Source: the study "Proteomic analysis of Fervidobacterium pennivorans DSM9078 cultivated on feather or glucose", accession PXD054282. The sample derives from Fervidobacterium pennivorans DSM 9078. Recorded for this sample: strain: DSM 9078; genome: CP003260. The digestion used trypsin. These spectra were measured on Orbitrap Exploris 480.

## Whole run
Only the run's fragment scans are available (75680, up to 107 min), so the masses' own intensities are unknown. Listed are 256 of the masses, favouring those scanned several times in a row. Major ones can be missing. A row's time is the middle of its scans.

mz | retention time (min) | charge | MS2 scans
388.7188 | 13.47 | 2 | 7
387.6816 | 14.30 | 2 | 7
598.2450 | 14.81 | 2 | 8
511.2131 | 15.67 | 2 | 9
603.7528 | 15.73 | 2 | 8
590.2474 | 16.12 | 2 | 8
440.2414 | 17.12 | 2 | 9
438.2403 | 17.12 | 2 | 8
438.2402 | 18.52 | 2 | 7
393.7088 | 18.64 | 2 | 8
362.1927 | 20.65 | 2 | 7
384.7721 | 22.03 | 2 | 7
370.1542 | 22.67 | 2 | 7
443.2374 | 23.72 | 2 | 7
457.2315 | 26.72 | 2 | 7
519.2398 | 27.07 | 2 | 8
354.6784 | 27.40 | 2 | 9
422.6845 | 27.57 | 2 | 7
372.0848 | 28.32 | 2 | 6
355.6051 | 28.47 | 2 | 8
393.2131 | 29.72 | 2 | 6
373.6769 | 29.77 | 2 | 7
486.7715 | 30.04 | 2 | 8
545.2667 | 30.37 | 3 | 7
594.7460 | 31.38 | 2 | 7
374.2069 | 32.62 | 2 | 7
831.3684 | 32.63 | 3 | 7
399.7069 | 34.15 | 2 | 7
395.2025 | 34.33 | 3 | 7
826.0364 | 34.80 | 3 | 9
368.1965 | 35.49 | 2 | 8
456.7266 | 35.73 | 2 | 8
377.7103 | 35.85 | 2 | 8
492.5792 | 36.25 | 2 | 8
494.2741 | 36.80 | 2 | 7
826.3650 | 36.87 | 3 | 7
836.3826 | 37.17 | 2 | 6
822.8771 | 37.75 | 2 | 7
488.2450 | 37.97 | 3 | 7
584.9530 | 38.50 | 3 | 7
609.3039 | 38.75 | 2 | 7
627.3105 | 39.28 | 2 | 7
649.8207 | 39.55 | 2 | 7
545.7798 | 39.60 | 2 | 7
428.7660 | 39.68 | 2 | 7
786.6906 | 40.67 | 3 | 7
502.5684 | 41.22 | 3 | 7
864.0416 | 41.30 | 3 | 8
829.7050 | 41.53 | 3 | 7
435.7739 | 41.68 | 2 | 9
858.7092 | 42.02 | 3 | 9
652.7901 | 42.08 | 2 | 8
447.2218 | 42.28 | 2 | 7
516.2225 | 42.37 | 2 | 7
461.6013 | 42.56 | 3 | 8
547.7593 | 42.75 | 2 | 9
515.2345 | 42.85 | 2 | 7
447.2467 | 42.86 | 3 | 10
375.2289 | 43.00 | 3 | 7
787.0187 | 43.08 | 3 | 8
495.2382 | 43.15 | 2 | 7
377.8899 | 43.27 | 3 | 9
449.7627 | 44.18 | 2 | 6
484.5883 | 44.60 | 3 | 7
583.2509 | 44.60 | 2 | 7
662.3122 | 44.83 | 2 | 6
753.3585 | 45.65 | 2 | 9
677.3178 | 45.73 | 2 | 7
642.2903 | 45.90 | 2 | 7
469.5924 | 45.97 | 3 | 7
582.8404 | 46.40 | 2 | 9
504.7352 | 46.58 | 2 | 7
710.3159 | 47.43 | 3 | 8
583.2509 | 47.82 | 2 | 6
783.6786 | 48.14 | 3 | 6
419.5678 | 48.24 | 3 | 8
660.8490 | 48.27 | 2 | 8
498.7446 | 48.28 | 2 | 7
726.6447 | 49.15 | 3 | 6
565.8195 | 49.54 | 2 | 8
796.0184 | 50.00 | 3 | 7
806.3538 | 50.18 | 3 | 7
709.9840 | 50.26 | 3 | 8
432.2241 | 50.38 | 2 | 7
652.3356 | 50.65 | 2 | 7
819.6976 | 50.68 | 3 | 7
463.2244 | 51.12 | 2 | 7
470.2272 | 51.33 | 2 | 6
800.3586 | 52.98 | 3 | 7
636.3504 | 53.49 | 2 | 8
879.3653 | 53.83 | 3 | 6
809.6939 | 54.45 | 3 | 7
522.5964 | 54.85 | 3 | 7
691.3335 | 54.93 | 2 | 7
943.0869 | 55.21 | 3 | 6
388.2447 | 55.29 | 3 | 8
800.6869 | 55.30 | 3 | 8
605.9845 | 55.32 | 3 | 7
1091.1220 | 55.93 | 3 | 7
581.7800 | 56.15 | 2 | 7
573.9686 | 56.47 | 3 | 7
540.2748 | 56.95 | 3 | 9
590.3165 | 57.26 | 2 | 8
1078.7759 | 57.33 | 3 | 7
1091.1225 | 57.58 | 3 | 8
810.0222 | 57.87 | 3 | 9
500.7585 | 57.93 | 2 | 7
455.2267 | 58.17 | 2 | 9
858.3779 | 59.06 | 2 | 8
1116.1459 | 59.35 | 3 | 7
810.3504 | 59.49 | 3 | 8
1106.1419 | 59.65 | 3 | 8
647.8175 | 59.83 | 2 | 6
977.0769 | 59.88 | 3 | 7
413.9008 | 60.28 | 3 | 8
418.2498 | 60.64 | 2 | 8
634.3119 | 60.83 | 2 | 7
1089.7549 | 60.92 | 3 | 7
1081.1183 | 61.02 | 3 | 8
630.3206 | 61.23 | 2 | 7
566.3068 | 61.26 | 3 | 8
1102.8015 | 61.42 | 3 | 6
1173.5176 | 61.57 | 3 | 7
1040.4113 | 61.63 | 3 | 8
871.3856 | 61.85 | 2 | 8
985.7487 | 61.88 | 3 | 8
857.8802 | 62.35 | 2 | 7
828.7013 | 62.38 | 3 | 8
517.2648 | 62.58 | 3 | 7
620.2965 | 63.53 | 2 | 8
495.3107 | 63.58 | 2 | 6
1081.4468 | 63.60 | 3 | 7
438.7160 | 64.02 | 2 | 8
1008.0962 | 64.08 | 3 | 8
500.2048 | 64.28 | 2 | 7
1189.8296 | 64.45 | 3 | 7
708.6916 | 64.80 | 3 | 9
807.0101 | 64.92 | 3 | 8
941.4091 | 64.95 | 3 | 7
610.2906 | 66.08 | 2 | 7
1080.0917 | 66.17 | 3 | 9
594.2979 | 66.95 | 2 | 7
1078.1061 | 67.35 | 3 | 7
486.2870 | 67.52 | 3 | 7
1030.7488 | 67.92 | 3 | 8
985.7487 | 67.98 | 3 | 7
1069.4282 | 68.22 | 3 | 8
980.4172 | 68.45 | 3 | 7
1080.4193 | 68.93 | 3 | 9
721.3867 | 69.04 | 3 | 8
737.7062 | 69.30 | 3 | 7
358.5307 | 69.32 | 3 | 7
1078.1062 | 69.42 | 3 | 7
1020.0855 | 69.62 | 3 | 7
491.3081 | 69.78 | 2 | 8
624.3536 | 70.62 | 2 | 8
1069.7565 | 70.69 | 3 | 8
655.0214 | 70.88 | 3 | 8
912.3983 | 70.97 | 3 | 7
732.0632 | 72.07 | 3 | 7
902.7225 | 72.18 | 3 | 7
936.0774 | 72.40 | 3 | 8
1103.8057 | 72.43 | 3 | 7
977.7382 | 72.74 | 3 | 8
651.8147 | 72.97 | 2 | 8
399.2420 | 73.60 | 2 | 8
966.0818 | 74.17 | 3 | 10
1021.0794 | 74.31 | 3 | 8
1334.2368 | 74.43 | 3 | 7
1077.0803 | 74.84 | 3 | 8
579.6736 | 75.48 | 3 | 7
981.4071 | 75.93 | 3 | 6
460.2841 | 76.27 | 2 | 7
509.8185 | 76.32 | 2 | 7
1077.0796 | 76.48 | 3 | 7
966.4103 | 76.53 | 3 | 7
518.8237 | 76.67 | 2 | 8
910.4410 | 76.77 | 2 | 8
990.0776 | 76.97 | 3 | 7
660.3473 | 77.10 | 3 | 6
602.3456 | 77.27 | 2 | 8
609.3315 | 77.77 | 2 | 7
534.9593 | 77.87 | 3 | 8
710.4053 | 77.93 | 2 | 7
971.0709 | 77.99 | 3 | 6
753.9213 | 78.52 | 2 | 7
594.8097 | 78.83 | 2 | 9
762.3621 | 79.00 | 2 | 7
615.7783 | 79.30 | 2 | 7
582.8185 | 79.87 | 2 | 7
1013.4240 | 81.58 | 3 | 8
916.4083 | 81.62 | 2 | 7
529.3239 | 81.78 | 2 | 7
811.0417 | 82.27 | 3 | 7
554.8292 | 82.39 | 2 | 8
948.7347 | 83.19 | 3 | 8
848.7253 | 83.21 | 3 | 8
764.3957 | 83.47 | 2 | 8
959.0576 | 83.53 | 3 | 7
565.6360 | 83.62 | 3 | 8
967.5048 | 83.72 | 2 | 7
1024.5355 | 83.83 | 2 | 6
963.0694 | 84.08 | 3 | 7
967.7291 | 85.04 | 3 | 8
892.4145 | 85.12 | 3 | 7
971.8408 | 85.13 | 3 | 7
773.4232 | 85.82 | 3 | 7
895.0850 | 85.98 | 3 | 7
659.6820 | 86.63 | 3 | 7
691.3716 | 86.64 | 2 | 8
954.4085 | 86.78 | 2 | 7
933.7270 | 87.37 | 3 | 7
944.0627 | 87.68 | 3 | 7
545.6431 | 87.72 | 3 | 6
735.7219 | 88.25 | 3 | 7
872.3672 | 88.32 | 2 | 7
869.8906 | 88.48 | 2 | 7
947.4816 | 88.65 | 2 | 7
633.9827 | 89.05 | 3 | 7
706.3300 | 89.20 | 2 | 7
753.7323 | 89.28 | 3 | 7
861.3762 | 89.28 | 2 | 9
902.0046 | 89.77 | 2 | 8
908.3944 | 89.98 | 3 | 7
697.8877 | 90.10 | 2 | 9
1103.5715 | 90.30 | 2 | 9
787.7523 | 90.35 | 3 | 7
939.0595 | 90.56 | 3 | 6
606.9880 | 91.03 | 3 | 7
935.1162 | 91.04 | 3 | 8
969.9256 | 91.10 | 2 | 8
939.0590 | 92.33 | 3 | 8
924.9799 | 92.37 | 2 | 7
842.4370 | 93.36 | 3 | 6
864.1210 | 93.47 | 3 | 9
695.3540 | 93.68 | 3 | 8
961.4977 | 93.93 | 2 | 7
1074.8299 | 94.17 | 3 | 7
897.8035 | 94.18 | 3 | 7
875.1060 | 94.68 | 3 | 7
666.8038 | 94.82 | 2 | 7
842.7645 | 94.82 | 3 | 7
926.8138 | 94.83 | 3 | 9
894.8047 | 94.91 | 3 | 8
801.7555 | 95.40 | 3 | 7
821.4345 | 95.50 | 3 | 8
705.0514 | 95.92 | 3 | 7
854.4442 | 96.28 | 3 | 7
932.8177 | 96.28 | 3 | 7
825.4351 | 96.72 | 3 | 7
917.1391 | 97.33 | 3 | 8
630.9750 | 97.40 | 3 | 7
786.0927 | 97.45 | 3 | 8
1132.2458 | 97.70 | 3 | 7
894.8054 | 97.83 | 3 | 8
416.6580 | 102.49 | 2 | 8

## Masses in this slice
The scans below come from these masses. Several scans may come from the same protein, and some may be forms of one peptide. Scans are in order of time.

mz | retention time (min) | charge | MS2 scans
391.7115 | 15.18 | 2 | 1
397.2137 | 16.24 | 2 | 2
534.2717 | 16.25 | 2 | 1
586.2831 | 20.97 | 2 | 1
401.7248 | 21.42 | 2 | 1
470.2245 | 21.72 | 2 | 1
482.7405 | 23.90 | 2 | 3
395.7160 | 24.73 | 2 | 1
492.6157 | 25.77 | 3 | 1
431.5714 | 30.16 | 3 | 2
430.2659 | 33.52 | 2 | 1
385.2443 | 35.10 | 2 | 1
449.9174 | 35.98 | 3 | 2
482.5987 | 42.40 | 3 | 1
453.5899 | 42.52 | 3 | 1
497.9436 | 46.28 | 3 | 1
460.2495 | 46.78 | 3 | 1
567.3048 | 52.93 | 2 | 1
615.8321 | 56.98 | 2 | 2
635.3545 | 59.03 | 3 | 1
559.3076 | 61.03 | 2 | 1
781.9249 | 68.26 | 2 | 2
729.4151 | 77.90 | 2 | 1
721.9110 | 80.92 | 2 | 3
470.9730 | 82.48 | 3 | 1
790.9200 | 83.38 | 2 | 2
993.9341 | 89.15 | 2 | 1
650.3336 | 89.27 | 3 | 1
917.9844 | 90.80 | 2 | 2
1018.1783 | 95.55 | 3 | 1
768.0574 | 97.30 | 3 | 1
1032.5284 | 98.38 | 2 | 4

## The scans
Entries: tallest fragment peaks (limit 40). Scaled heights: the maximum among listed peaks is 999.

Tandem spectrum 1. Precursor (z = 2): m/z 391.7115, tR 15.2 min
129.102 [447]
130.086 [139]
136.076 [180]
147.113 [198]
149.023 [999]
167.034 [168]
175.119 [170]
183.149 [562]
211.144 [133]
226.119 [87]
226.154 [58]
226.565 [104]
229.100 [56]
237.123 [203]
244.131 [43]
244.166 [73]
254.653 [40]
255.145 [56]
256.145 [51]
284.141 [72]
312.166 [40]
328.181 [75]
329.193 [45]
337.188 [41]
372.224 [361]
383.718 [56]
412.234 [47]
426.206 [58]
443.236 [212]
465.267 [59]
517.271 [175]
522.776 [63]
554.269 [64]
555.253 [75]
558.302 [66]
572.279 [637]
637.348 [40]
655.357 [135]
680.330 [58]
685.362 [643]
Candidates:
* PLENGPR 99%
Ion assignments:
| m/z | ion |
|---|---|
| 175.12 | y1 |
| 329.19 | y3 |
| 443.24 | y4 |
| 572.28 | y5 |
| 685.36 | y6 |
| 211.14 | b2 |
| 255.15 | y2-NH3 |
| 312.17 | y3-NH3 |
| 426.21 | y4-NH3 |
| 554.27 | y5-H2O |
| 555.25 | y5-NH3 |
| 183.15 | a2 |

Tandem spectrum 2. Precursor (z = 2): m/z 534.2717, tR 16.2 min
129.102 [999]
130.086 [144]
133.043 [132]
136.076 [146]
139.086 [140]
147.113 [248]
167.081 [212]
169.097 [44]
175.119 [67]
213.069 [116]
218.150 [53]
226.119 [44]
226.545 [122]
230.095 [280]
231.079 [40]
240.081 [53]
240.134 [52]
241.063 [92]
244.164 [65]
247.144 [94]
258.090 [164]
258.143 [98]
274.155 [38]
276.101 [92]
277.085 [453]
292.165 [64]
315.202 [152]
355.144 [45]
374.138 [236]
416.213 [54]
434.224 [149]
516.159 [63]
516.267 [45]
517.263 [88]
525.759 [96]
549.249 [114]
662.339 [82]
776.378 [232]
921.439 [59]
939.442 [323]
Candidates:
* KYNIDGTEK 99%
Ion assignments:
| m/z | ion |
|---|---|
| 147.11 | y1 |
| 434.22 | y4 |
| 549.25 | y5 |
| 662.34 | y6 |
| 776.38 | y7 |
| 939.44 | y8 |
| 292.17 | b2 |
| 921.44 | b8 |
| 129.10 | y1-H2O |
| 130.09 | y1-NH3 |
| 258.14 | y2-H2O |
| 416.21 | y4-H2O |
| 274.16 | b2-H2O |
| 525.76 | prec-NH3^2 |
| 136.08 | imm(Y) |

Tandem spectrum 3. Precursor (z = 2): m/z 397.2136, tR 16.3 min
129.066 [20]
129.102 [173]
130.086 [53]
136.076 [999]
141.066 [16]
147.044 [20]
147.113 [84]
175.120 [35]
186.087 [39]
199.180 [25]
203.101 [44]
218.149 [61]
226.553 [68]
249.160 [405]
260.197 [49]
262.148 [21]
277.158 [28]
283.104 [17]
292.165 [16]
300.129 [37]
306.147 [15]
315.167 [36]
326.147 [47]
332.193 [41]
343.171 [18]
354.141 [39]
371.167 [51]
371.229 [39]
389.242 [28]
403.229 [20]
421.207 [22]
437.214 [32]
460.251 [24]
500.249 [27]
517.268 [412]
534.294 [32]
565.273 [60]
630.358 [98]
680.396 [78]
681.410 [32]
Candidates:
* YLGGANAK 99%
Ion assignments:
| m/z | ion |
|---|---|
| 147.11 | y1 |
| 218.15 | y2 |
| 332.19 | y3 |
| 403.23 | y4 |
| 460.25 | y5 |
| 517.27 | y6 |
| 630.36 | y7 |
| 277.16 | b2 |
| 129.10 | y1-H2O |
| 130.09 | y1-NH3 |
| 315.17 | y3-NH3 |
| 500.25 | y6-NH3 |
| 249.16 | a2 |
| 129.07 | internal-GA |
| 186.09 | internal-AN |
| 300.13 | internal-GGAN |
| 136.08 | imm(Y) |

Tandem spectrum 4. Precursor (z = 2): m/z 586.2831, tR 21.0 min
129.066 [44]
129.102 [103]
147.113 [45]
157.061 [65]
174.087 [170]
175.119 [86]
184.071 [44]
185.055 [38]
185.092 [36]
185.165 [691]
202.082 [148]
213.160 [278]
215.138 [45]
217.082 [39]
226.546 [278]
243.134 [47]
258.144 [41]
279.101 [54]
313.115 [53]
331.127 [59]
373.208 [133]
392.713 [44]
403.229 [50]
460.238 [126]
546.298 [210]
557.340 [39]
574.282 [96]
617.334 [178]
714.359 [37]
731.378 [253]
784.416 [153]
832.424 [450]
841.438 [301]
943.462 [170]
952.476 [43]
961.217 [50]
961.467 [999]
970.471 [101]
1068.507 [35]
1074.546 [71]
Candidates:
* NSEGPLNSPEK 99%
Ion assignments:
| m/z | ion |
|---|---|
| 147.11 | y1 |
| 373.21 | y3 |
| 460.24 | y4 |
| 574.28 | y5 |
| 784.42 | y7 |
| 392.71 | y7^2 |
| 841.44 | y8 |
| 970.47 | y9 |
| 202.08 | b2 |
| 331.13 | b3 |
| 129.10 | y1-H2O |
| 258.14 | y2-H2O |
| 952.48 | y9-H2O |
| 184.07 | b2-H2O |
| 185.06 | b2-NH3 |
| 313.12 | b3-H2O |
| 174.09 | a2 |

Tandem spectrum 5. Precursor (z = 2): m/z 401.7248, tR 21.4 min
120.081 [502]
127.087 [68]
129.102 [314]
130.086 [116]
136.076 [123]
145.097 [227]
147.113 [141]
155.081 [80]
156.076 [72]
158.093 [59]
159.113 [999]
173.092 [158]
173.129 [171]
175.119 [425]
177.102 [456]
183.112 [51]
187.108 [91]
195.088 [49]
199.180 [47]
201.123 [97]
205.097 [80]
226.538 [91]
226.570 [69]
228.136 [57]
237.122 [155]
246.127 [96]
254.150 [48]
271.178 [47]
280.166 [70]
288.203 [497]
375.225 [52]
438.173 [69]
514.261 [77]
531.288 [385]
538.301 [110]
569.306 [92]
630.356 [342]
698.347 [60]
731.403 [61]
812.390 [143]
Candidates:
* ATVQDLR 90%
Ion assignments:
| m/z | ion |
|---|---|
| 175.12 | y1 |
| 288.20 | y2 |
| 531.29 | y4 |
| 630.36 | y5 |
| 731.40 | y6 |
| 173.09 | b2 |
| 158.09 | y1-NH3 |
| 271.18 | y2-NH3 |
| 514.26 | y4-NH3 |
| 155.08 | b2-H2O |
| 254.15 | b3-H2O |
| 145.10 | a2 |

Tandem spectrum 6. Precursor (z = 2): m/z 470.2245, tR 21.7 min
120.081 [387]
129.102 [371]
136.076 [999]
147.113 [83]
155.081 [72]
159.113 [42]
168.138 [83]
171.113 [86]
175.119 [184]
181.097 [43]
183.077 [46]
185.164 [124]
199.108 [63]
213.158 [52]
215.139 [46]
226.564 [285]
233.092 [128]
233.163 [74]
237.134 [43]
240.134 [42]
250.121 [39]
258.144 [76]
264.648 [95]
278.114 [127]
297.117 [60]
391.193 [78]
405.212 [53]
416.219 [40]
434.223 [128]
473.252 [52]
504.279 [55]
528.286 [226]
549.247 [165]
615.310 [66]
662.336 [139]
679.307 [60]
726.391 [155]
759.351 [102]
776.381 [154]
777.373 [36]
Against scan 2, the neutral mass is about 128.09 Da lighter. The peaks in common include that scan's y1, y4, y5, y6 and y7.
Candidates:
* YNIDGTEK 99%
Ion assignments:
| m/z | ion |
|---|---|
| 147.11 | y1 |
| 434.22 | y4 |
| 549.25 | y5 |
| 662.34 | y6 |
| 776.38 | y7 |
| 278.11 | b2 |
| 391.19 | b3 |
| 129.10 | y1-H2O |
| 258.14 | y2-H2O |
| 416.22 | y4-H2O |
| 759.35 | y7-NH3 |
| 250.12 | a2 |
| 136.08 | imm(Y) |

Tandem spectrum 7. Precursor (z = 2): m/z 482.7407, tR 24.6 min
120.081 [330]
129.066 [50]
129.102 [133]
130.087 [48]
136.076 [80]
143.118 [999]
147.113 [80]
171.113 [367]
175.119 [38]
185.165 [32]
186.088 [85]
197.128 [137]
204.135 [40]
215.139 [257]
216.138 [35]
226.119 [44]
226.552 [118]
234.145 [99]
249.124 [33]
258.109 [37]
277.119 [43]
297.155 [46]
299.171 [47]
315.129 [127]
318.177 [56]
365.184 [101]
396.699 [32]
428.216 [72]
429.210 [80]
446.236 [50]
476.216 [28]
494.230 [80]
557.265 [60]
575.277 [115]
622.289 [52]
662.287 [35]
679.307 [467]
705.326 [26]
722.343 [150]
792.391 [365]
Candidates:
* EIFEQNGK 99%
Ion assignments:
| m/z | ion |
|---|---|
| 147.11 | y1 |
| 204.14 | y2 |
| 318.18 | y3 |
| 446.24 | y4 |
| 575.28 | y5 |
| 722.34 | y6 |
| 129.10 | y1-H2O |
| 130.09 | y1-NH3 |
| 429.21 | y4-NH3 |
| 557.27 | y5-H2O |
| 705.33 | y6-NH3 |
| 215.14 | a2 |
| 120.08 | imm(F) |

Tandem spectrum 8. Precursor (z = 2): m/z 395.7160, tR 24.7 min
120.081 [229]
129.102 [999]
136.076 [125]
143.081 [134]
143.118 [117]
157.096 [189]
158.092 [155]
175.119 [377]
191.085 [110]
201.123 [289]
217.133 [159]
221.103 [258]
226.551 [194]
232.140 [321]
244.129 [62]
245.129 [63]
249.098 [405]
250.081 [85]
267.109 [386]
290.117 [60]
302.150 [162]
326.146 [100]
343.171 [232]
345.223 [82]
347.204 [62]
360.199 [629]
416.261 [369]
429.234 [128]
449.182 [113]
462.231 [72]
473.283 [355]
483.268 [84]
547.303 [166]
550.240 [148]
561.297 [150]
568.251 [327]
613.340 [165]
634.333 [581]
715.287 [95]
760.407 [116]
Candidates:
* GVSMAVAR 99%
Ion assignments:
| m/z | ion |
|---|---|
| 175.12 | y1 |
| 345.22 | y3 |
| 416.26 | y4 |
| 547.30 | y5 |
| 634.33 | y6 |
| 157.10 | b2 |
| 244.13 | b3 |
| 158.09 | y1-NH3 |
| 129.10 | a2 |
| 290.12 | internal-SMA |

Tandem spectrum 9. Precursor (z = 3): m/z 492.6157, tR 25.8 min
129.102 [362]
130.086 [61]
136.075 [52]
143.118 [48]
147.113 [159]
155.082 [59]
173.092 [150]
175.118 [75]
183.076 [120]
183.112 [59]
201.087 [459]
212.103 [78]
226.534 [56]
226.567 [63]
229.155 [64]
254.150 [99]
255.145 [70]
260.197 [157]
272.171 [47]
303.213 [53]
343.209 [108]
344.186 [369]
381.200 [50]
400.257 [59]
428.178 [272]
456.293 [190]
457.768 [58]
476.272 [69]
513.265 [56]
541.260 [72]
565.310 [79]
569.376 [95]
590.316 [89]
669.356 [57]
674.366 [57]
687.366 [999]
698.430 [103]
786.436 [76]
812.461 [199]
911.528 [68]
Candidates:
* KAVEHVNEIIAPR 99%
Ion assignments:
| m/z | ion |
|---|---|
| 175.12 | y1 |
| 272.17 | y2 |
| 343.21 | y3 |
| 456.29 | y4 |
| 569.38 | y5 |
| 812.46 | y7 |
| 911.53 | y8 |
| 674.37 | y12^2 |
| 565.31 | b5 |
| 255.15 | y2-NH3 |
| 183.11 | b2-NH3 |
| 381.20 | b7-NH3^2 |

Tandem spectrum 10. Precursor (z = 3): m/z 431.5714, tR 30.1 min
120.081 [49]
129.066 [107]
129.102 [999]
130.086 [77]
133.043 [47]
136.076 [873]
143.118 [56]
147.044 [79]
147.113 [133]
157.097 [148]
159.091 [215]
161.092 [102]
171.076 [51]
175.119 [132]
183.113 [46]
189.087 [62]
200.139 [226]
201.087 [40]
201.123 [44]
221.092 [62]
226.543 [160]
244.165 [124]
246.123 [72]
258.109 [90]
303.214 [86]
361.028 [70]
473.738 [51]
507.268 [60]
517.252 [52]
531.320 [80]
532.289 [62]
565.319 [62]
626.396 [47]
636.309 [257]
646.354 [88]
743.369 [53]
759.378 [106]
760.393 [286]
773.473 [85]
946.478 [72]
Candidates:
* YGAEVFHTLKK 99%
Ion assignments:
| m/z | ion |
|---|---|
| 147.11 | y1 |
| 626.40 | y5 |
| 773.47 | y6 |
| 565.32 | y10^2 |
| 221.09 | b2 |
| 129.10 | y1-H2O |
| 130.09 | y1-NH3 |
| 258.11 | internal-GAE |
| 120.08 | imm(F) |
| 136.08 | imm(Y) |

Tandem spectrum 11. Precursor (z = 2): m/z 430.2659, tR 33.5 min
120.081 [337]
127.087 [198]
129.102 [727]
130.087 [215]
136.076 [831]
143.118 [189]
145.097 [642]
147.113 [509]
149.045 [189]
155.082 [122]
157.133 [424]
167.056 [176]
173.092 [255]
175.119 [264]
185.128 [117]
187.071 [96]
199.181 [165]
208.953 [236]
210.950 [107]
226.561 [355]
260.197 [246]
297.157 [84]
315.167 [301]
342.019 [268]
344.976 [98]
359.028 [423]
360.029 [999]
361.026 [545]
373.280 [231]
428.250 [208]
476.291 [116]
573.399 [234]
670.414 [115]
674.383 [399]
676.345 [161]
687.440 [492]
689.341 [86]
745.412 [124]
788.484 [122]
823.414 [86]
Candidates:
* ATNSILIK 99%
Ion assignments:
| m/z | ion |
|---|---|
| 147.11 | y1 |
| 260.20 | y2 |
| 373.28 | y3 |
| 573.40 | y5 |
| 687.44 | y6 |
| 788.48 | y7 |
| 173.09 | b2 |
| 129.10 | y1-H2O |
| 130.09 | y1-NH3 |
| 670.41 | y6-NH3 |
| 155.08 | b2-H2O |
| 145.10 | a2 |
| 297.16 | internal-NSI-H2O |
| 315.17 | internal-NSI |
| 428.25 | internal-NSIL |

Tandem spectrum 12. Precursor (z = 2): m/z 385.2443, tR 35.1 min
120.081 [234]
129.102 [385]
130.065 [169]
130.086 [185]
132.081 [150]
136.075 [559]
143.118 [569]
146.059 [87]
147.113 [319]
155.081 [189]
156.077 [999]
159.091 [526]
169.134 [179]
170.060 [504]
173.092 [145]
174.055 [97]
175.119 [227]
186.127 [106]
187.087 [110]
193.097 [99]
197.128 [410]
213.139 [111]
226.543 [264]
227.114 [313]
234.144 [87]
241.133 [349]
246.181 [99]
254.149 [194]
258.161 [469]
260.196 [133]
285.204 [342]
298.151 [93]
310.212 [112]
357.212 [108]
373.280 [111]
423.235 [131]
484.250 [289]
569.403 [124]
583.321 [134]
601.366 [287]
Candidates:
* EAPVILK 70%
Ion assignments:
| m/z | ion |
|---|---|
| 147.11 | y1 |
| 260.20 | y2 |
| 373.28 | y3 |
| 569.40 | y5 |
| 285.20 | y5^2 |
| 129.10 | y1-H2O |
| 130.09 | y1-NH3 |
| 173.09 | a2 |

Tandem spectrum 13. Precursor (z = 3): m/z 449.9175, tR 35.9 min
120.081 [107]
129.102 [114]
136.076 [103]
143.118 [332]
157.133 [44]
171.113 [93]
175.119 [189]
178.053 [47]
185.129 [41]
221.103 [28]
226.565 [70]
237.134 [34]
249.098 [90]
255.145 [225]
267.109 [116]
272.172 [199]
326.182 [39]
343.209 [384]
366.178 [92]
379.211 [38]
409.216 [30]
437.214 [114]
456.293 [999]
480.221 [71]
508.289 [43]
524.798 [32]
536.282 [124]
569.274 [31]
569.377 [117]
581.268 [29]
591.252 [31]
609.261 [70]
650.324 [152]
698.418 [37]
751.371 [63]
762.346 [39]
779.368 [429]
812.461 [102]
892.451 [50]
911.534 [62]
Against scan 9, this peptide measures about 128.09 Da lighter. Recurring here: scan 9's y1, y2, y3, y4, y5, y7 and y8. Moved by the same mass: that scan's b5 to 437.21 (b4 here).
Candidates:
* AVEHVNEIIAPR 99%
Ion assignments:
| m/z | ion |
|---|---|
| 175.12 | y1 |
| 272.17 | y2 |
| 343.21 | y3 |
| 456.29 | y4 |
| 569.38 | y5 |
| 698.42 | y6 |
| 812.46 | y7 |
| 911.53 | y8 |
| 524.80 | y9^2 |
| 171.11 | b2 |
| 437.21 | b4 |
| 536.28 | b5 |
| 650.32 | b6 |
| 779.37 | b7 |
| 892.45 | b8 |
| 255.15 | y2-NH3 |
| 326.18 | y3-NH3 |
| 762.35 | b7-NH3 |
| 143.12 | a2 |
| 409.22 | a4 |
| 508.29 | a5 |
| 751.37 | a7 |
| 157.13 | internal-IA-CO |
| 185.13 | internal-IA |
| 237.13 | internal-HV |
| 249.10 | internal-EH-H2O |
| 267.11 | internal-EH |
| 366.18 | internal-VEH |
| 480.22 | internal-EHVN |

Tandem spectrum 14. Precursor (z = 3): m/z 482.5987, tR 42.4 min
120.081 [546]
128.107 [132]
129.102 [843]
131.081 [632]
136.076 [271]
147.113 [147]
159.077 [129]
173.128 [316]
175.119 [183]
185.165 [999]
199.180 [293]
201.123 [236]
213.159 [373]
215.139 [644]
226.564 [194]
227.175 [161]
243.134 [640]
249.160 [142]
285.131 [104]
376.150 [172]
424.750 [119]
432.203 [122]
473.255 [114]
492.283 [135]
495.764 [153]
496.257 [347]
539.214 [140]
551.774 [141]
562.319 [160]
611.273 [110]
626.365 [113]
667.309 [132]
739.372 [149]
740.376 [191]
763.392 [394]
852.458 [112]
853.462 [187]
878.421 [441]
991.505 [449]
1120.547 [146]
Candidates:
* VLLELDGTENKSK 99%
Ion assignments:
| m/z | ion |
|---|---|
| 147.11 | y1 |
| 763.39 | y7 |
| 878.42 | y8 |
| 991.51 | y9 |
| 496.26 | y9^2 |
| 1120.55 | y10 |
| 213.16 | b2 |
| 129.10 | y1-H2O |
| 551.77 | y10-H2O^2 |
| 185.17 | a2 |

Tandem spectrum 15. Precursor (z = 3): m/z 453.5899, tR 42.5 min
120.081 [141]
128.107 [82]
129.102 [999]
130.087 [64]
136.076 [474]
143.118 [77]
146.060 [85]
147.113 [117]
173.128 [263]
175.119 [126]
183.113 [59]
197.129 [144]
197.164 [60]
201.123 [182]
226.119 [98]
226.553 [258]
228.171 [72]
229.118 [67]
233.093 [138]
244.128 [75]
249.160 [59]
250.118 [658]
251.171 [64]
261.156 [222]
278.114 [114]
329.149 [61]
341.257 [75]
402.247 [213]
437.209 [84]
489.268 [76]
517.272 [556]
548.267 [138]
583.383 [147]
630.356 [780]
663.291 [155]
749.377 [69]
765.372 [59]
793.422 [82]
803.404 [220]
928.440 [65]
Candidates:
* KVLLELDGTENK 90%
Ion assignments:
| m/z | ion |
|---|---|
| 147.11 | y1 |
| 261.16 | y2 |
| 548.27 | y5 |
| 663.29 | y6 |
| 228.17 | b2 |
| 341.26 | b3 |
| 583.38 | b5 |
| 129.10 | y1-H2O |
| 130.09 | y1-NH3 |
| 244.13 | y2-NH3 |

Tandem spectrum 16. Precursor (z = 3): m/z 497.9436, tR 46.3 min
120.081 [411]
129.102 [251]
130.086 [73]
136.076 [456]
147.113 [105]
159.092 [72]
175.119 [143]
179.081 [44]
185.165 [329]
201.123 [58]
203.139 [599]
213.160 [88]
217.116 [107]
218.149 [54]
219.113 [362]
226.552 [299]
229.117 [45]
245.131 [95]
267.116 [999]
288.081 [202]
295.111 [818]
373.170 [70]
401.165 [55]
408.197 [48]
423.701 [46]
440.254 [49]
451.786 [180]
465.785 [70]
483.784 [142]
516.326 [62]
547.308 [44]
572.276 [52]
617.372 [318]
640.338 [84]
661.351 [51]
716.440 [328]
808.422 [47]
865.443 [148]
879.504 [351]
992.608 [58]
Candidates:
* IVGDDLYVTNVKR 99%
Ion assignments:
| m/z | ion |
|---|---|
| 175.12 | y1 |
| 516.33 | y4 |
| 617.37 | y5 |
| 716.44 | y6 |
| 879.50 | y7 |
| 440.25 | y7^2 |
| 640.34 | y11^2 |
| 213.16 | b2 |
| 185.17 | a2 |
| 288.08 | internal-GDD |
| 401.17 | internal-GDDL |
| 136.08 | imm(Y) |

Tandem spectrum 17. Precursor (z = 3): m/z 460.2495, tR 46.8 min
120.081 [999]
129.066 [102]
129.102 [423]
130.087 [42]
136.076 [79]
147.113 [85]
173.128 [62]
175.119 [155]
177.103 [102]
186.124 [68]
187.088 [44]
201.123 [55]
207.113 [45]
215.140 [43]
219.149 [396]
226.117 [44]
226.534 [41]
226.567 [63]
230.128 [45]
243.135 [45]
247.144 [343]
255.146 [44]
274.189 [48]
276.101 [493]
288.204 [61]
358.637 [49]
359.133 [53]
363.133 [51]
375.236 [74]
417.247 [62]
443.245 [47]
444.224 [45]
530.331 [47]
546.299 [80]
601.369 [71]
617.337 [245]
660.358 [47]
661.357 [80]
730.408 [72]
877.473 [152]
Candidates:
* GASTGKFEALELR 99%
Ion assignments:
| m/z | ion |
|---|---|
| 175.12 | y1 |
| 288.20 | y2 |
| 417.25 | y3 |
| 530.33 | y4 |
| 601.37 | y5 |
| 730.41 | y6 |
| 877.47 | y7 |
| 661.36 | y12^2 |
| 129.07 | b2 |
| 617.34 | y11-NH3^2 |
| 186.12 | internal-GK |
| 215.14 | internal-LE-CO |
| 243.14 | internal-LE |
| 120.08 | imm(F) |

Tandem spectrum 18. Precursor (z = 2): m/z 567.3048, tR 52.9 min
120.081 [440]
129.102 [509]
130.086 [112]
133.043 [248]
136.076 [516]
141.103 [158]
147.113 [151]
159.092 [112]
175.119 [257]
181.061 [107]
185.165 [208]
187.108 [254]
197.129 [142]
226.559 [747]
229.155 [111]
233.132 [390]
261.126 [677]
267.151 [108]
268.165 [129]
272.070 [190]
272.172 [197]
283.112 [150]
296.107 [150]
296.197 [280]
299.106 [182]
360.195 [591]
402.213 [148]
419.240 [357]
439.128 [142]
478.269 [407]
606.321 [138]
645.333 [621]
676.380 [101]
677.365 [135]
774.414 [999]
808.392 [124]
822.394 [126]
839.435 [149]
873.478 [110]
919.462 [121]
Candidates:
* M[Oxidation]LVPAGAPSFK 99%
Ion assignments:
| m/z | ion |
|---|---|
| 147.11 | y1 |
| 478.27 | y4 |
| 606.32 | y6 |
| 677.37 | y7 |
| 774.41 | y8 |
| 873.48 | y9 |
| 261.13 | b2 |
| 360.20 | b3 |
| 129.10 | y1-H2O |
| 130.09 | y1-NH3 |
| 197.13 | b2-CH4SO |
| 296.20 | b3-CH4SO |
| 233.13 | a2 |
| 268.17 | internal-VPA |
| 120.08 | imm(F) |

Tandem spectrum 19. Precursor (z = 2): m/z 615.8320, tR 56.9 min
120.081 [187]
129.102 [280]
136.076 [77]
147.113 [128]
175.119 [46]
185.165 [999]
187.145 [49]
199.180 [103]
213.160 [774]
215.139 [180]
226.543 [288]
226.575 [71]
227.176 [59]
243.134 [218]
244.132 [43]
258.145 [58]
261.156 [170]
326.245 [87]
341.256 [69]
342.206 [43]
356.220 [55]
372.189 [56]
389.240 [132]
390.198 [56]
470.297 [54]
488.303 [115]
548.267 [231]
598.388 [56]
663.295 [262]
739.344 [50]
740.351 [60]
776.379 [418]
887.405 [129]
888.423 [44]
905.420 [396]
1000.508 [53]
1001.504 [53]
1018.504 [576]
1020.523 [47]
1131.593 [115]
Relative to scan 15, this peptide measures about 128.10 Da lighter. Shared peaks include scan 15's y1, y2, y5 and y6. Moved by the same mass: scan 15's b3 to 213.16 (b2 here).
Candidates:
* VLLELDGTENK 99%
Ion assignments:
| m/z | ion |
|---|---|
| 147.11 | y1 |
| 261.16 | y2 |
| 390.20 | y3 |
| 548.27 | y5 |
| 663.30 | y6 |
| 776.38 | y7 |
| 905.42 | y8 |
| 1018.50 | y9 |
| 1131.59 | y10 |
| 213.16 | b2 |
| 326.25 | b3 |
| 129.10 | y1-H2O |
| 244.13 | y2-NH3 |
| 372.19 | y3-H2O |
| 887.41 | y8-H2O |
| 185.17 | a2 |
| 199.18 | internal-LL-CO |
| 215.14 | internal-LE-CO |
| 227.18 | internal-LL |
| 243.13 | internal-LE |
| 356.22 | internal-LLE |

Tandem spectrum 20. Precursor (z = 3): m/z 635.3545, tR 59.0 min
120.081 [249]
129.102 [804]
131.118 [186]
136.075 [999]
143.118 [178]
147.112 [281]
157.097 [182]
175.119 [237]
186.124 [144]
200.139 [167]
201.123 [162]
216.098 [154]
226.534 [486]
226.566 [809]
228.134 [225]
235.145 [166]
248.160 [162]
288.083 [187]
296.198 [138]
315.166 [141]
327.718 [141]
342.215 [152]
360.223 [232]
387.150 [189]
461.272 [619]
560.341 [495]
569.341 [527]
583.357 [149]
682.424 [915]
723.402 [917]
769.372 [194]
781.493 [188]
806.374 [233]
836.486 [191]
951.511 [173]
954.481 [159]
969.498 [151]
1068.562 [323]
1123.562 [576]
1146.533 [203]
Candidates:
* VGGKVQIVGDDLYVTNVK 99%
Ion assignments:
| m/z | ion |
|---|---|
| 147.11 | y1 |
| 360.22 | y3 |
| 461.27 | y4 |
| 560.34 | y5 |
| 723.40 | y6 |
| 836.49 | y7 |
| 951.51 | y8 |
| 1123.56 | y10 |
| 157.10 | b2 |
| 342.22 | b4 |
| 569.34 | b6 |
| 682.42 | b7 |
| 781.49 | b8 |
| 1068.56 | b11 |
| 129.10 | a2 |
| 186.12 | a3 |
| 200.14 | internal-VQ-CO |
| 201.12 | internal-VT |
| 216.10 | internal-TN |
| 228.13 | internal-VQ |
| 288.08 | internal-GDD |
| 315.17 | internal-VTN |
| 387.15 | internal-VGDD |
| 136.08 | imm(Y) |

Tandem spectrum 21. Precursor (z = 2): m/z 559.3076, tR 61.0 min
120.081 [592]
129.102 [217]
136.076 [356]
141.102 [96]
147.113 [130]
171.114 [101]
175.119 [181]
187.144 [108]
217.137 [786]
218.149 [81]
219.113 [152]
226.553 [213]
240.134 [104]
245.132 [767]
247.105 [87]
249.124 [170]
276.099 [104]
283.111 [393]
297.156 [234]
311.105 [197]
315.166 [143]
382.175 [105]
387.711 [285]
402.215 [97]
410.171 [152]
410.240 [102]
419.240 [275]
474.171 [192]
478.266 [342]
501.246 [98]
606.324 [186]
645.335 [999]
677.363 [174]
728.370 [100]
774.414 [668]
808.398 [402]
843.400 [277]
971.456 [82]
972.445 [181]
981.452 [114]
Against scan 18, the neutral mass is about 15.99 Da lighter. Recurring here: that scan's y1, y4, y6, y7 and y8. Moved by the same mass: scan 18's b2 to 245.13.
Candidates:
* MLVPAGAPSFK 99%
Ion assignments:
| m/z | ion |
|---|---|
| 147.11 | y1 |
| 478.27 | y4 |
| 606.32 | y6 |
| 677.36 | y7 |
| 774.41 | y8 |
| 387.71 | y8^2 |
| 245.13 | b2 |
| 129.10 | y1-H2O |
| 217.14 | a2 |
| 297.16 | internal-PAGA |
| 120.08 | imm(F) |

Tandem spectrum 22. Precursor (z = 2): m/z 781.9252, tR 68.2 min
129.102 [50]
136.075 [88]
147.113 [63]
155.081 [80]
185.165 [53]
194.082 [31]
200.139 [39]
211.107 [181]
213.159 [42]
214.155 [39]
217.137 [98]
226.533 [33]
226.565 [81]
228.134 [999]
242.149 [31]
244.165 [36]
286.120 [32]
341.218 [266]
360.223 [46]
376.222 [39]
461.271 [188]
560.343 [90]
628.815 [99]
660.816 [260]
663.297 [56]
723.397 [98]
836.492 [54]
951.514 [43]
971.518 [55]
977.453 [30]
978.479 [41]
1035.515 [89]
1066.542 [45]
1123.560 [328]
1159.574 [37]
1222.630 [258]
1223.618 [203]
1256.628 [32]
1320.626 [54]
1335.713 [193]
Against scan 20, this peptide measures about 341.21 Da lighter. Recurring here: scan 20's y1, y3, y4, y5, y6, y7, y8 and y10. Shifted by that mass: that scan's b6 to 228.13 (b2 here), b7 to 341.22 (b3 here).
Candidates:
* VQIVGDDLYVTNVK 99%
Ion assignments:
| m/z | ion |
|---|---|
| 147.11 | y1 |
| 360.22 | y3 |
| 461.27 | y4 |
| 560.34 | y5 |
| 723.40 | y6 |
| 836.49 | y7 |
| 951.51 | y8 |
| 1066.54 | y9 |
| 1123.56 | y10 |
| 1222.63 | y11 |
| 1335.71 | y12 |
| 228.13 | b2 |
| 341.22 | b3 |
| 129.10 | y1-H2O |
| 211.11 | b2-NH3 |
| 200.14 | a2 |
| 185.17 | internal-IV-CO |
| 213.16 | internal-IV |
| 214.16 | internal-QI-CO |
| 242.15 | internal-QI |
| 376.22 | internal-LYV |
| 136.08 | imm(Y) |

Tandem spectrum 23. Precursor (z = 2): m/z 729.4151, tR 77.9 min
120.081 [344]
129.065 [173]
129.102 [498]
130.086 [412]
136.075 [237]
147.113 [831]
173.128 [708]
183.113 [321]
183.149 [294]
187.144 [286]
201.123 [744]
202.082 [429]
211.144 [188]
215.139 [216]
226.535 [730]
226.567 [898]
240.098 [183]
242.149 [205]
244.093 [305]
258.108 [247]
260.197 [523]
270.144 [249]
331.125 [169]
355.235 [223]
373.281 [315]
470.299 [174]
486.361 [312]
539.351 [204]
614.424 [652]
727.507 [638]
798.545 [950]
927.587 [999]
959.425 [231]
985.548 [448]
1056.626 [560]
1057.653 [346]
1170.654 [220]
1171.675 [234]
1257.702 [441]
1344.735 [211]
Candidates:
* LSSNEEAIQLLIK 99%
Ion assignments:
| m/z | ion |
|---|---|
| 147.11 | y1 |
| 260.20 | y2 |
| 373.28 | y3 |
| 486.36 | y4 |
| 614.42 | y5 |
| 727.51 | y6 |
| 798.55 | y7 |
| 927.59 | y8 |
| 1056.63 | y9 |
| 1257.70 | y11 |
| 1344.74 | y12 |
| 201.12 | b2 |
| 129.10 | y1-H2O |
| 130.09 | y1-NH3 |
| 183.11 | b2-H2O |
| 270.14 | b3-H2O |
| 173.13 | a2 |
| 202.08 | internal-SN |
| 242.15 | internal-IQ |
| 244.09 | internal-NE |
| 331.13 | internal-SNE |
| 355.24 | internal-IQL |

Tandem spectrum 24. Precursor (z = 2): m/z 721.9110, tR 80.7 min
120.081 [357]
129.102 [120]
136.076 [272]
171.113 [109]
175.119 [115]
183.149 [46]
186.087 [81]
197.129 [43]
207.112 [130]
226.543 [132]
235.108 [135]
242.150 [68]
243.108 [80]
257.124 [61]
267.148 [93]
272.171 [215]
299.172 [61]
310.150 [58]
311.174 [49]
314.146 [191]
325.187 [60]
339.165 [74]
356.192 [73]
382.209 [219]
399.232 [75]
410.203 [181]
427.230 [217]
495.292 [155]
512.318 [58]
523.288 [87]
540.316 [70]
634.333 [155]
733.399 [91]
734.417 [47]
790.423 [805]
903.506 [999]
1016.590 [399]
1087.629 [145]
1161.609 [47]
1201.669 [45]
Candidates:
* LGANAILGVSMAVAR 99%
Ion assignments:
| m/z | ion |
|---|---|
| 175.12 | y1 |
| 634.33 | y6 |
| 733.40 | y7 |
| 790.42 | y8 |
| 903.51 | y9 |
| 1016.59 | y10 |
| 1087.63 | y11 |
| 1201.67 | y12 |
| 171.11 | b2 |
| 242.15 | b3 |
| 356.19 | b4 |
| 427.23 | b5 |
| 540.32 | b6 |
| 399.23 | y4-NH3 |
| 339.17 | b4-NH3 |
| 410.20 | b5-NH3 |
| 523.29 | b6-NH3 |
| 512.32 | a6 |
| 186.09 | internal-AN |
| 243.11 | internal-GAN |
| 257.12 | internal-ANA |
| 299.17 | internal-NAI |
| 314.15 | internal-GANA |

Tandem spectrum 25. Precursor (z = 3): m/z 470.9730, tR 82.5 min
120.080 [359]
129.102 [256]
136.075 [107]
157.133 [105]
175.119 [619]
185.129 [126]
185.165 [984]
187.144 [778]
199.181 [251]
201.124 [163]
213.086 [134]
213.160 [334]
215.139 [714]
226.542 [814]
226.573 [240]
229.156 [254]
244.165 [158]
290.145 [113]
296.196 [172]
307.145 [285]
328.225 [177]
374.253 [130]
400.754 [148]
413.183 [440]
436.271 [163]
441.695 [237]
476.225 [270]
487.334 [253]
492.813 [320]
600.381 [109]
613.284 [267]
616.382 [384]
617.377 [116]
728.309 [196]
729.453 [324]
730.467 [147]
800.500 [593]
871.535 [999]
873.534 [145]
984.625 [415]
Candidates:
* IVTLIAALEIAKR 99%
Ion assignments:
| m/z | ion |
|---|---|
| 175.12 | y1 |
| 374.25 | y3 |
| 487.33 | y4 |
| 616.38 | y5 |
| 729.45 | y6 |
| 800.50 | y7 |
| 400.75 | y7^2 |
| 871.54 | y8 |
| 436.27 | y8^2 |
| 984.63 | y9 |
| 492.81 | y9^2 |
| 213.16 | b2 |
| 296.20 | b3-H2O |
| 185.17 | a2 |
| 157.13 | internal-IA-CO |
| 185.13 | internal-IA |
| 187.14 | internal-TL-CO |
| 201.12 | internal-VT |
| 215.14 | internal-TL |
| 328.23 | internal-TLI |

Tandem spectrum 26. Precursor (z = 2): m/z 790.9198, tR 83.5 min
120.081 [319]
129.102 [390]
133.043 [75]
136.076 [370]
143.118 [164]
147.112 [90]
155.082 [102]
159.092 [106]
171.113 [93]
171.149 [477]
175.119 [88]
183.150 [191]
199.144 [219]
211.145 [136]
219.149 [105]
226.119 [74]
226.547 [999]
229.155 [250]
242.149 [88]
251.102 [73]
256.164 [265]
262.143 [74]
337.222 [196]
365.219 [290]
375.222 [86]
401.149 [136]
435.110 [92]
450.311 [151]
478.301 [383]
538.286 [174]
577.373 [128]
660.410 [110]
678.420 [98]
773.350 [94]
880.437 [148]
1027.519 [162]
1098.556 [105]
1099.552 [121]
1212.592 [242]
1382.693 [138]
Candidates:
* VVGLNAFDQVYLDK 99%
Ion assignments:
| m/z | ion |
|---|---|
| 147.11 | y1 |
| 262.14 | y2 |
| 375.22 | y3 |
| 538.29 | y4 |
| 880.44 | y7 |
| 1027.52 | y8 |
| 1098.56 | y9 |
| 1212.59 | y10 |
| 1382.69 | y12 |
| 199.14 | b2 |
| 256.16 | b3 |
| 129.10 | y1-H2O |
| 171.15 | a2 |
| 120.08 | imm(F) |
| 136.08 | imm(Y) |
| 1099.55 | y9 13C |

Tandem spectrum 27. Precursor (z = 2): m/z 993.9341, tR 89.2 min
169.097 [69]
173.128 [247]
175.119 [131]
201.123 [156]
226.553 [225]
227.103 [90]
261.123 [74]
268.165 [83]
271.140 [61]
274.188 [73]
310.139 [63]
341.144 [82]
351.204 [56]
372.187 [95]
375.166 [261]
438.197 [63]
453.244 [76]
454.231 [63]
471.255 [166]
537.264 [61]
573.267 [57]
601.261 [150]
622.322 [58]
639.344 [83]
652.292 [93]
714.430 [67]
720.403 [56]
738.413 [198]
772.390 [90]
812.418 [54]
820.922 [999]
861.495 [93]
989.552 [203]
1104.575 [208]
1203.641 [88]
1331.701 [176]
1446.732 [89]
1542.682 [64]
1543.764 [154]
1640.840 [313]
Candidates:
* SIEDPFEQEDWDSYVK 60%
Ion assignments:
| m/z | ion |
|---|---|
| 1542.68 | y12 |
| 201.12 | b2 |
| 173.13 | a2 |

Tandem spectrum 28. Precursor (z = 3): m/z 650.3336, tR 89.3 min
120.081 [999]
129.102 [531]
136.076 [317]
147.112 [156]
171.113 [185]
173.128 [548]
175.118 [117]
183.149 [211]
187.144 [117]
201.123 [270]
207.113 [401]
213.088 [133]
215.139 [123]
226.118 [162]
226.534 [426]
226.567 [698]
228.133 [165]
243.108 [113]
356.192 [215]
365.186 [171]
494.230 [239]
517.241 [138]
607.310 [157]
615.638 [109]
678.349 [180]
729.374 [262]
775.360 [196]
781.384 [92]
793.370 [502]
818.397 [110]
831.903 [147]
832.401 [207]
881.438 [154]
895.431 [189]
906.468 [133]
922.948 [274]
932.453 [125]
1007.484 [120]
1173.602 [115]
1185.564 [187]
Candidates:
* LNQIGSVTETLDAIEM[Oxidation]AK 99%
Ion assignments:
| m/z | ion |
|---|---|
| 147.11 | y1 |
| 365.19 | y3 |
| 494.23 | y4 |
| 607.31 | y5 |
| 678.35 | y6 |
| 793.37 | y7 |
| 906.47 | y8 |
| 228.13 | b2 |
| 356.19 | b3 |
| 129.10 | y1-H2O |
| 201.12 | y2-NH3 |
| 729.37 | y7-CH4SO |
| 775.36 | y7-H2O |
| 1173.60 | y11-CH4SO |

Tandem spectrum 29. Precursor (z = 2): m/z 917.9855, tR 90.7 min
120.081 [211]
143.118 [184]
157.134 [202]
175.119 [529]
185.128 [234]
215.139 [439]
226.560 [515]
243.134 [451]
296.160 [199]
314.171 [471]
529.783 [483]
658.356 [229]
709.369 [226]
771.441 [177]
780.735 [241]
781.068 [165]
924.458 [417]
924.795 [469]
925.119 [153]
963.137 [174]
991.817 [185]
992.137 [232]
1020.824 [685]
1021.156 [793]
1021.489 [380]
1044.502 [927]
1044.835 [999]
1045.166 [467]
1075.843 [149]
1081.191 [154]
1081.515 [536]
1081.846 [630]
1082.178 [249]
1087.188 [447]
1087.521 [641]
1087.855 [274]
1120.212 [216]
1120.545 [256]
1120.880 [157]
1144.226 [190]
Candidates: none found

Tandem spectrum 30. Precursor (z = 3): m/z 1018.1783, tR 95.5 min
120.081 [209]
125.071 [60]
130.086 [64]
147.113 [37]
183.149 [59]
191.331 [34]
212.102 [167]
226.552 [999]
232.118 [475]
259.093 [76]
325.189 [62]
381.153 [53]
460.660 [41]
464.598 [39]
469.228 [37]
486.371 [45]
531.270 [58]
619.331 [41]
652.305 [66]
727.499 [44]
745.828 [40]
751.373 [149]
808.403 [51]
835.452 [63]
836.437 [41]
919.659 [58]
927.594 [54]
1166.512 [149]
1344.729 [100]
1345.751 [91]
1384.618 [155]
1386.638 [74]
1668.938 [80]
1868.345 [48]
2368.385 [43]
Compared with scan 23, this peptide measures about 1594.70 Da heavier. Shared peaks include that scan's y1, y4, y6, y8 and y12.
Candidates:
* DAGHVTAVGDEGGFAPNLSSNEEAIQLLIK 90%
Ion assignments:
| m/z | ion |
|---|---|
| 147.11 | y1 |
| 486.37 | y4 |
| 727.50 | y6 |
| 927.59 | y8 |
| 1344.73 | y12 |
| 1668.94 | y15 |
| 381.15 | b4 |
| 652.31 | b7 |
| 751.37 | b8 |
| 808.40 | b9 |
| 1166.51 | b13 |
| 1384.62 | b15 |
| 130.09 | y1-NH3 |
| 325.19 | internal-PNL |
| 120.08 | imm(F) |

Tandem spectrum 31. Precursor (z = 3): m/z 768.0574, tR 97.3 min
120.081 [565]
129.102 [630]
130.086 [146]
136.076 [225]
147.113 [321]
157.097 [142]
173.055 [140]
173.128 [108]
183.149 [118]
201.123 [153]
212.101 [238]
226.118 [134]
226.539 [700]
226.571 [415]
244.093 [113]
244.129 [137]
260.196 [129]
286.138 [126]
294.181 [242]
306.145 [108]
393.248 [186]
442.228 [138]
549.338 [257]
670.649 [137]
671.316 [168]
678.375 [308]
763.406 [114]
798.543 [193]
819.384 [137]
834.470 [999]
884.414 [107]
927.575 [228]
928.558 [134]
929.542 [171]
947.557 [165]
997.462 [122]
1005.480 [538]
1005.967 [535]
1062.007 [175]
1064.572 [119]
Against scan 23, this peptide measures about 844.33 Da heavier. Recurring here: that scan's y1, y2, y7 and y8.
Candidates:
* GDEGGFAPNLSSNEEAIQLLIK 60%
Ion assignments:
| m/z | ion |
|---|---|
| 147.11 | y1 |
| 260.20 | y2 |
| 798.54 | y7 |
| 927.58 | y8 |
| 173.06 | b2 |
| 129.10 | y1-H2O |
| 130.09 | y1-NH3 |
| 120.08 | imm(F) |

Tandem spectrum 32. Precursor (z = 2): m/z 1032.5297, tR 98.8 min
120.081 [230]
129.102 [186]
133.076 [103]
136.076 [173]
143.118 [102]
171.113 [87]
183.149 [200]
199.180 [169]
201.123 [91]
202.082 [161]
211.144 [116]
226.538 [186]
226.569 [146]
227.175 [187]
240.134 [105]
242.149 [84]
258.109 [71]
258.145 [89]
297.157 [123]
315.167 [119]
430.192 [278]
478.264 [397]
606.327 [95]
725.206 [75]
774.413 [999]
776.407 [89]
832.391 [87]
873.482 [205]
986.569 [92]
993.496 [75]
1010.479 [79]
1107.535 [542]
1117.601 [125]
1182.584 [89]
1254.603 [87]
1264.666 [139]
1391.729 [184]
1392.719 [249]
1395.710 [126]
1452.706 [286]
Against scan 21, the neutral mass is about 946.44 Da heavier. Recurring here: that scan's y4, y6 and y8.
Candidates:
* NSLDIQEFMLVPAGAPSFK 99%
Ion assignments:
| m/z | ion |
|---|---|
| 478.26 | y4 |
| 606.33 | y6 |
| 774.41 | y8 |
| 873.48 | y9 |
| 986.57 | y10 |
| 1117.60 | y11 |
| 1264.67 | y12 |
| 202.08 | b2 |
| 315.17 | b3 |
| 430.19 | b4 |
| 129.10 | y1-H2O |
| 297.16 | b3-H2O |
| 201.12 | internal-SL |
| 242.15 | internal-IQ |
| 258.11 | internal-QE |
| 120.08 | imm(F) |

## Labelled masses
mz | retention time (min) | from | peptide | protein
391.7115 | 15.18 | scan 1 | PLENGPR | DNA replication and repair protein RadC (H9UB35)
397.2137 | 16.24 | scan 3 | YLGGANAK | eno
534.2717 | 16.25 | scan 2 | KYNIDGTEK | eno
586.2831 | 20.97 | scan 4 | NSEGPLNSPEK | DNA replication and repair protein RadC (H9UB35)
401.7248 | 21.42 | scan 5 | ATVQDLR | DNA replication and repair protein RadC (H9UB35)
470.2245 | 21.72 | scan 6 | YNIDGTEK | eno
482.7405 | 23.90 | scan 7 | EIFEQNGK | DNA replication and repair protein RadC (H9UB35)
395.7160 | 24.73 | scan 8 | GVSMAVAR | eno
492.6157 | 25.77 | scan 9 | KAVEHVNEIIAPR | eno
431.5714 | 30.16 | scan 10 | YGAEVFHTLKK | eno
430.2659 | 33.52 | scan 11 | ATNSILIK | eno
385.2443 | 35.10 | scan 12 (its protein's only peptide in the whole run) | EAPVILK (uncertain) | nfi, if the peptide is right (rests on one peptide)
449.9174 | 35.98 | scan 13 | AVEHVNEIIAPR | eno
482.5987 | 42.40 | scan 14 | VLLELDGTENKSK | eno
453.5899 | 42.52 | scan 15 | KVLLELDGTENK | eno
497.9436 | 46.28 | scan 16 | IVGDDLYVTNVKR | eno
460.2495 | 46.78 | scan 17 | GASTGKFEALELR | eno
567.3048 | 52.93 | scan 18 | M[Oxidation]LVPAGAPSFK | eno
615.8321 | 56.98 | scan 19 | VLLELDGTENK | eno
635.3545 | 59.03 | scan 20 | VGGKVQIVGDDLYVTNVK | eno
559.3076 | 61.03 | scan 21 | MLVPAGAPSFK | eno
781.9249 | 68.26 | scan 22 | VQIVGDDLYVTNVK | eno
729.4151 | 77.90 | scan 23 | LSSNEEAIQLLIK | eno
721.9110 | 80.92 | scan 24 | LGANAILGVSMAVAR | eno
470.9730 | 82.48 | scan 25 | IVTLIAALEIAKR | DNA replication and repair protein RadC (H9UB35)
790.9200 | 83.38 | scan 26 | VVGLNAFDQVYLDK | eno
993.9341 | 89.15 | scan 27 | SIEDPFEQEDWDSYVK (uncertain) | eno, if the peptide is right
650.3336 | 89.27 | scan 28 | LNQIGSVTETLDAIEM[Oxidation]AK | eno
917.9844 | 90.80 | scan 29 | not assigned | -
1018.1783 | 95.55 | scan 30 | DAGHVTAVGDEGGFAPNLSSNEEAIQLLIK | eno
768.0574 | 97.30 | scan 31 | GDEGGFAPNLSSNEEAIQLLIK (uncertain) | eno, if the peptide is right
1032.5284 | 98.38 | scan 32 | NSLDIQEFMLVPAGAPSFK | eno

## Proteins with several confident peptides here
- Scans 1, 4, 5, 7 and 25: 5 peptides of DNA replication and repair protein RadC (Ferpe_0598, H9UB35). These scans cover residues 2-8, 44-51, 59-65, 75-87 and 95-105 of its 218 residues.
- Scans 2, 3, 6, 8, 9, 10, 11, 13, 14, 15, 16, 17, 18, 19, 20, 21, 22, 23, 24, 26, 28, 30 and 32: 22 peptides of Enolase (eno, H9UEN1). These scans cover residues 41-53, 67-121, 134-141, 159-177, 182-192, 196-225, 256-264, 306-324 and 333-358 of its 431 residues. Scans 27 and 31 may belong here too.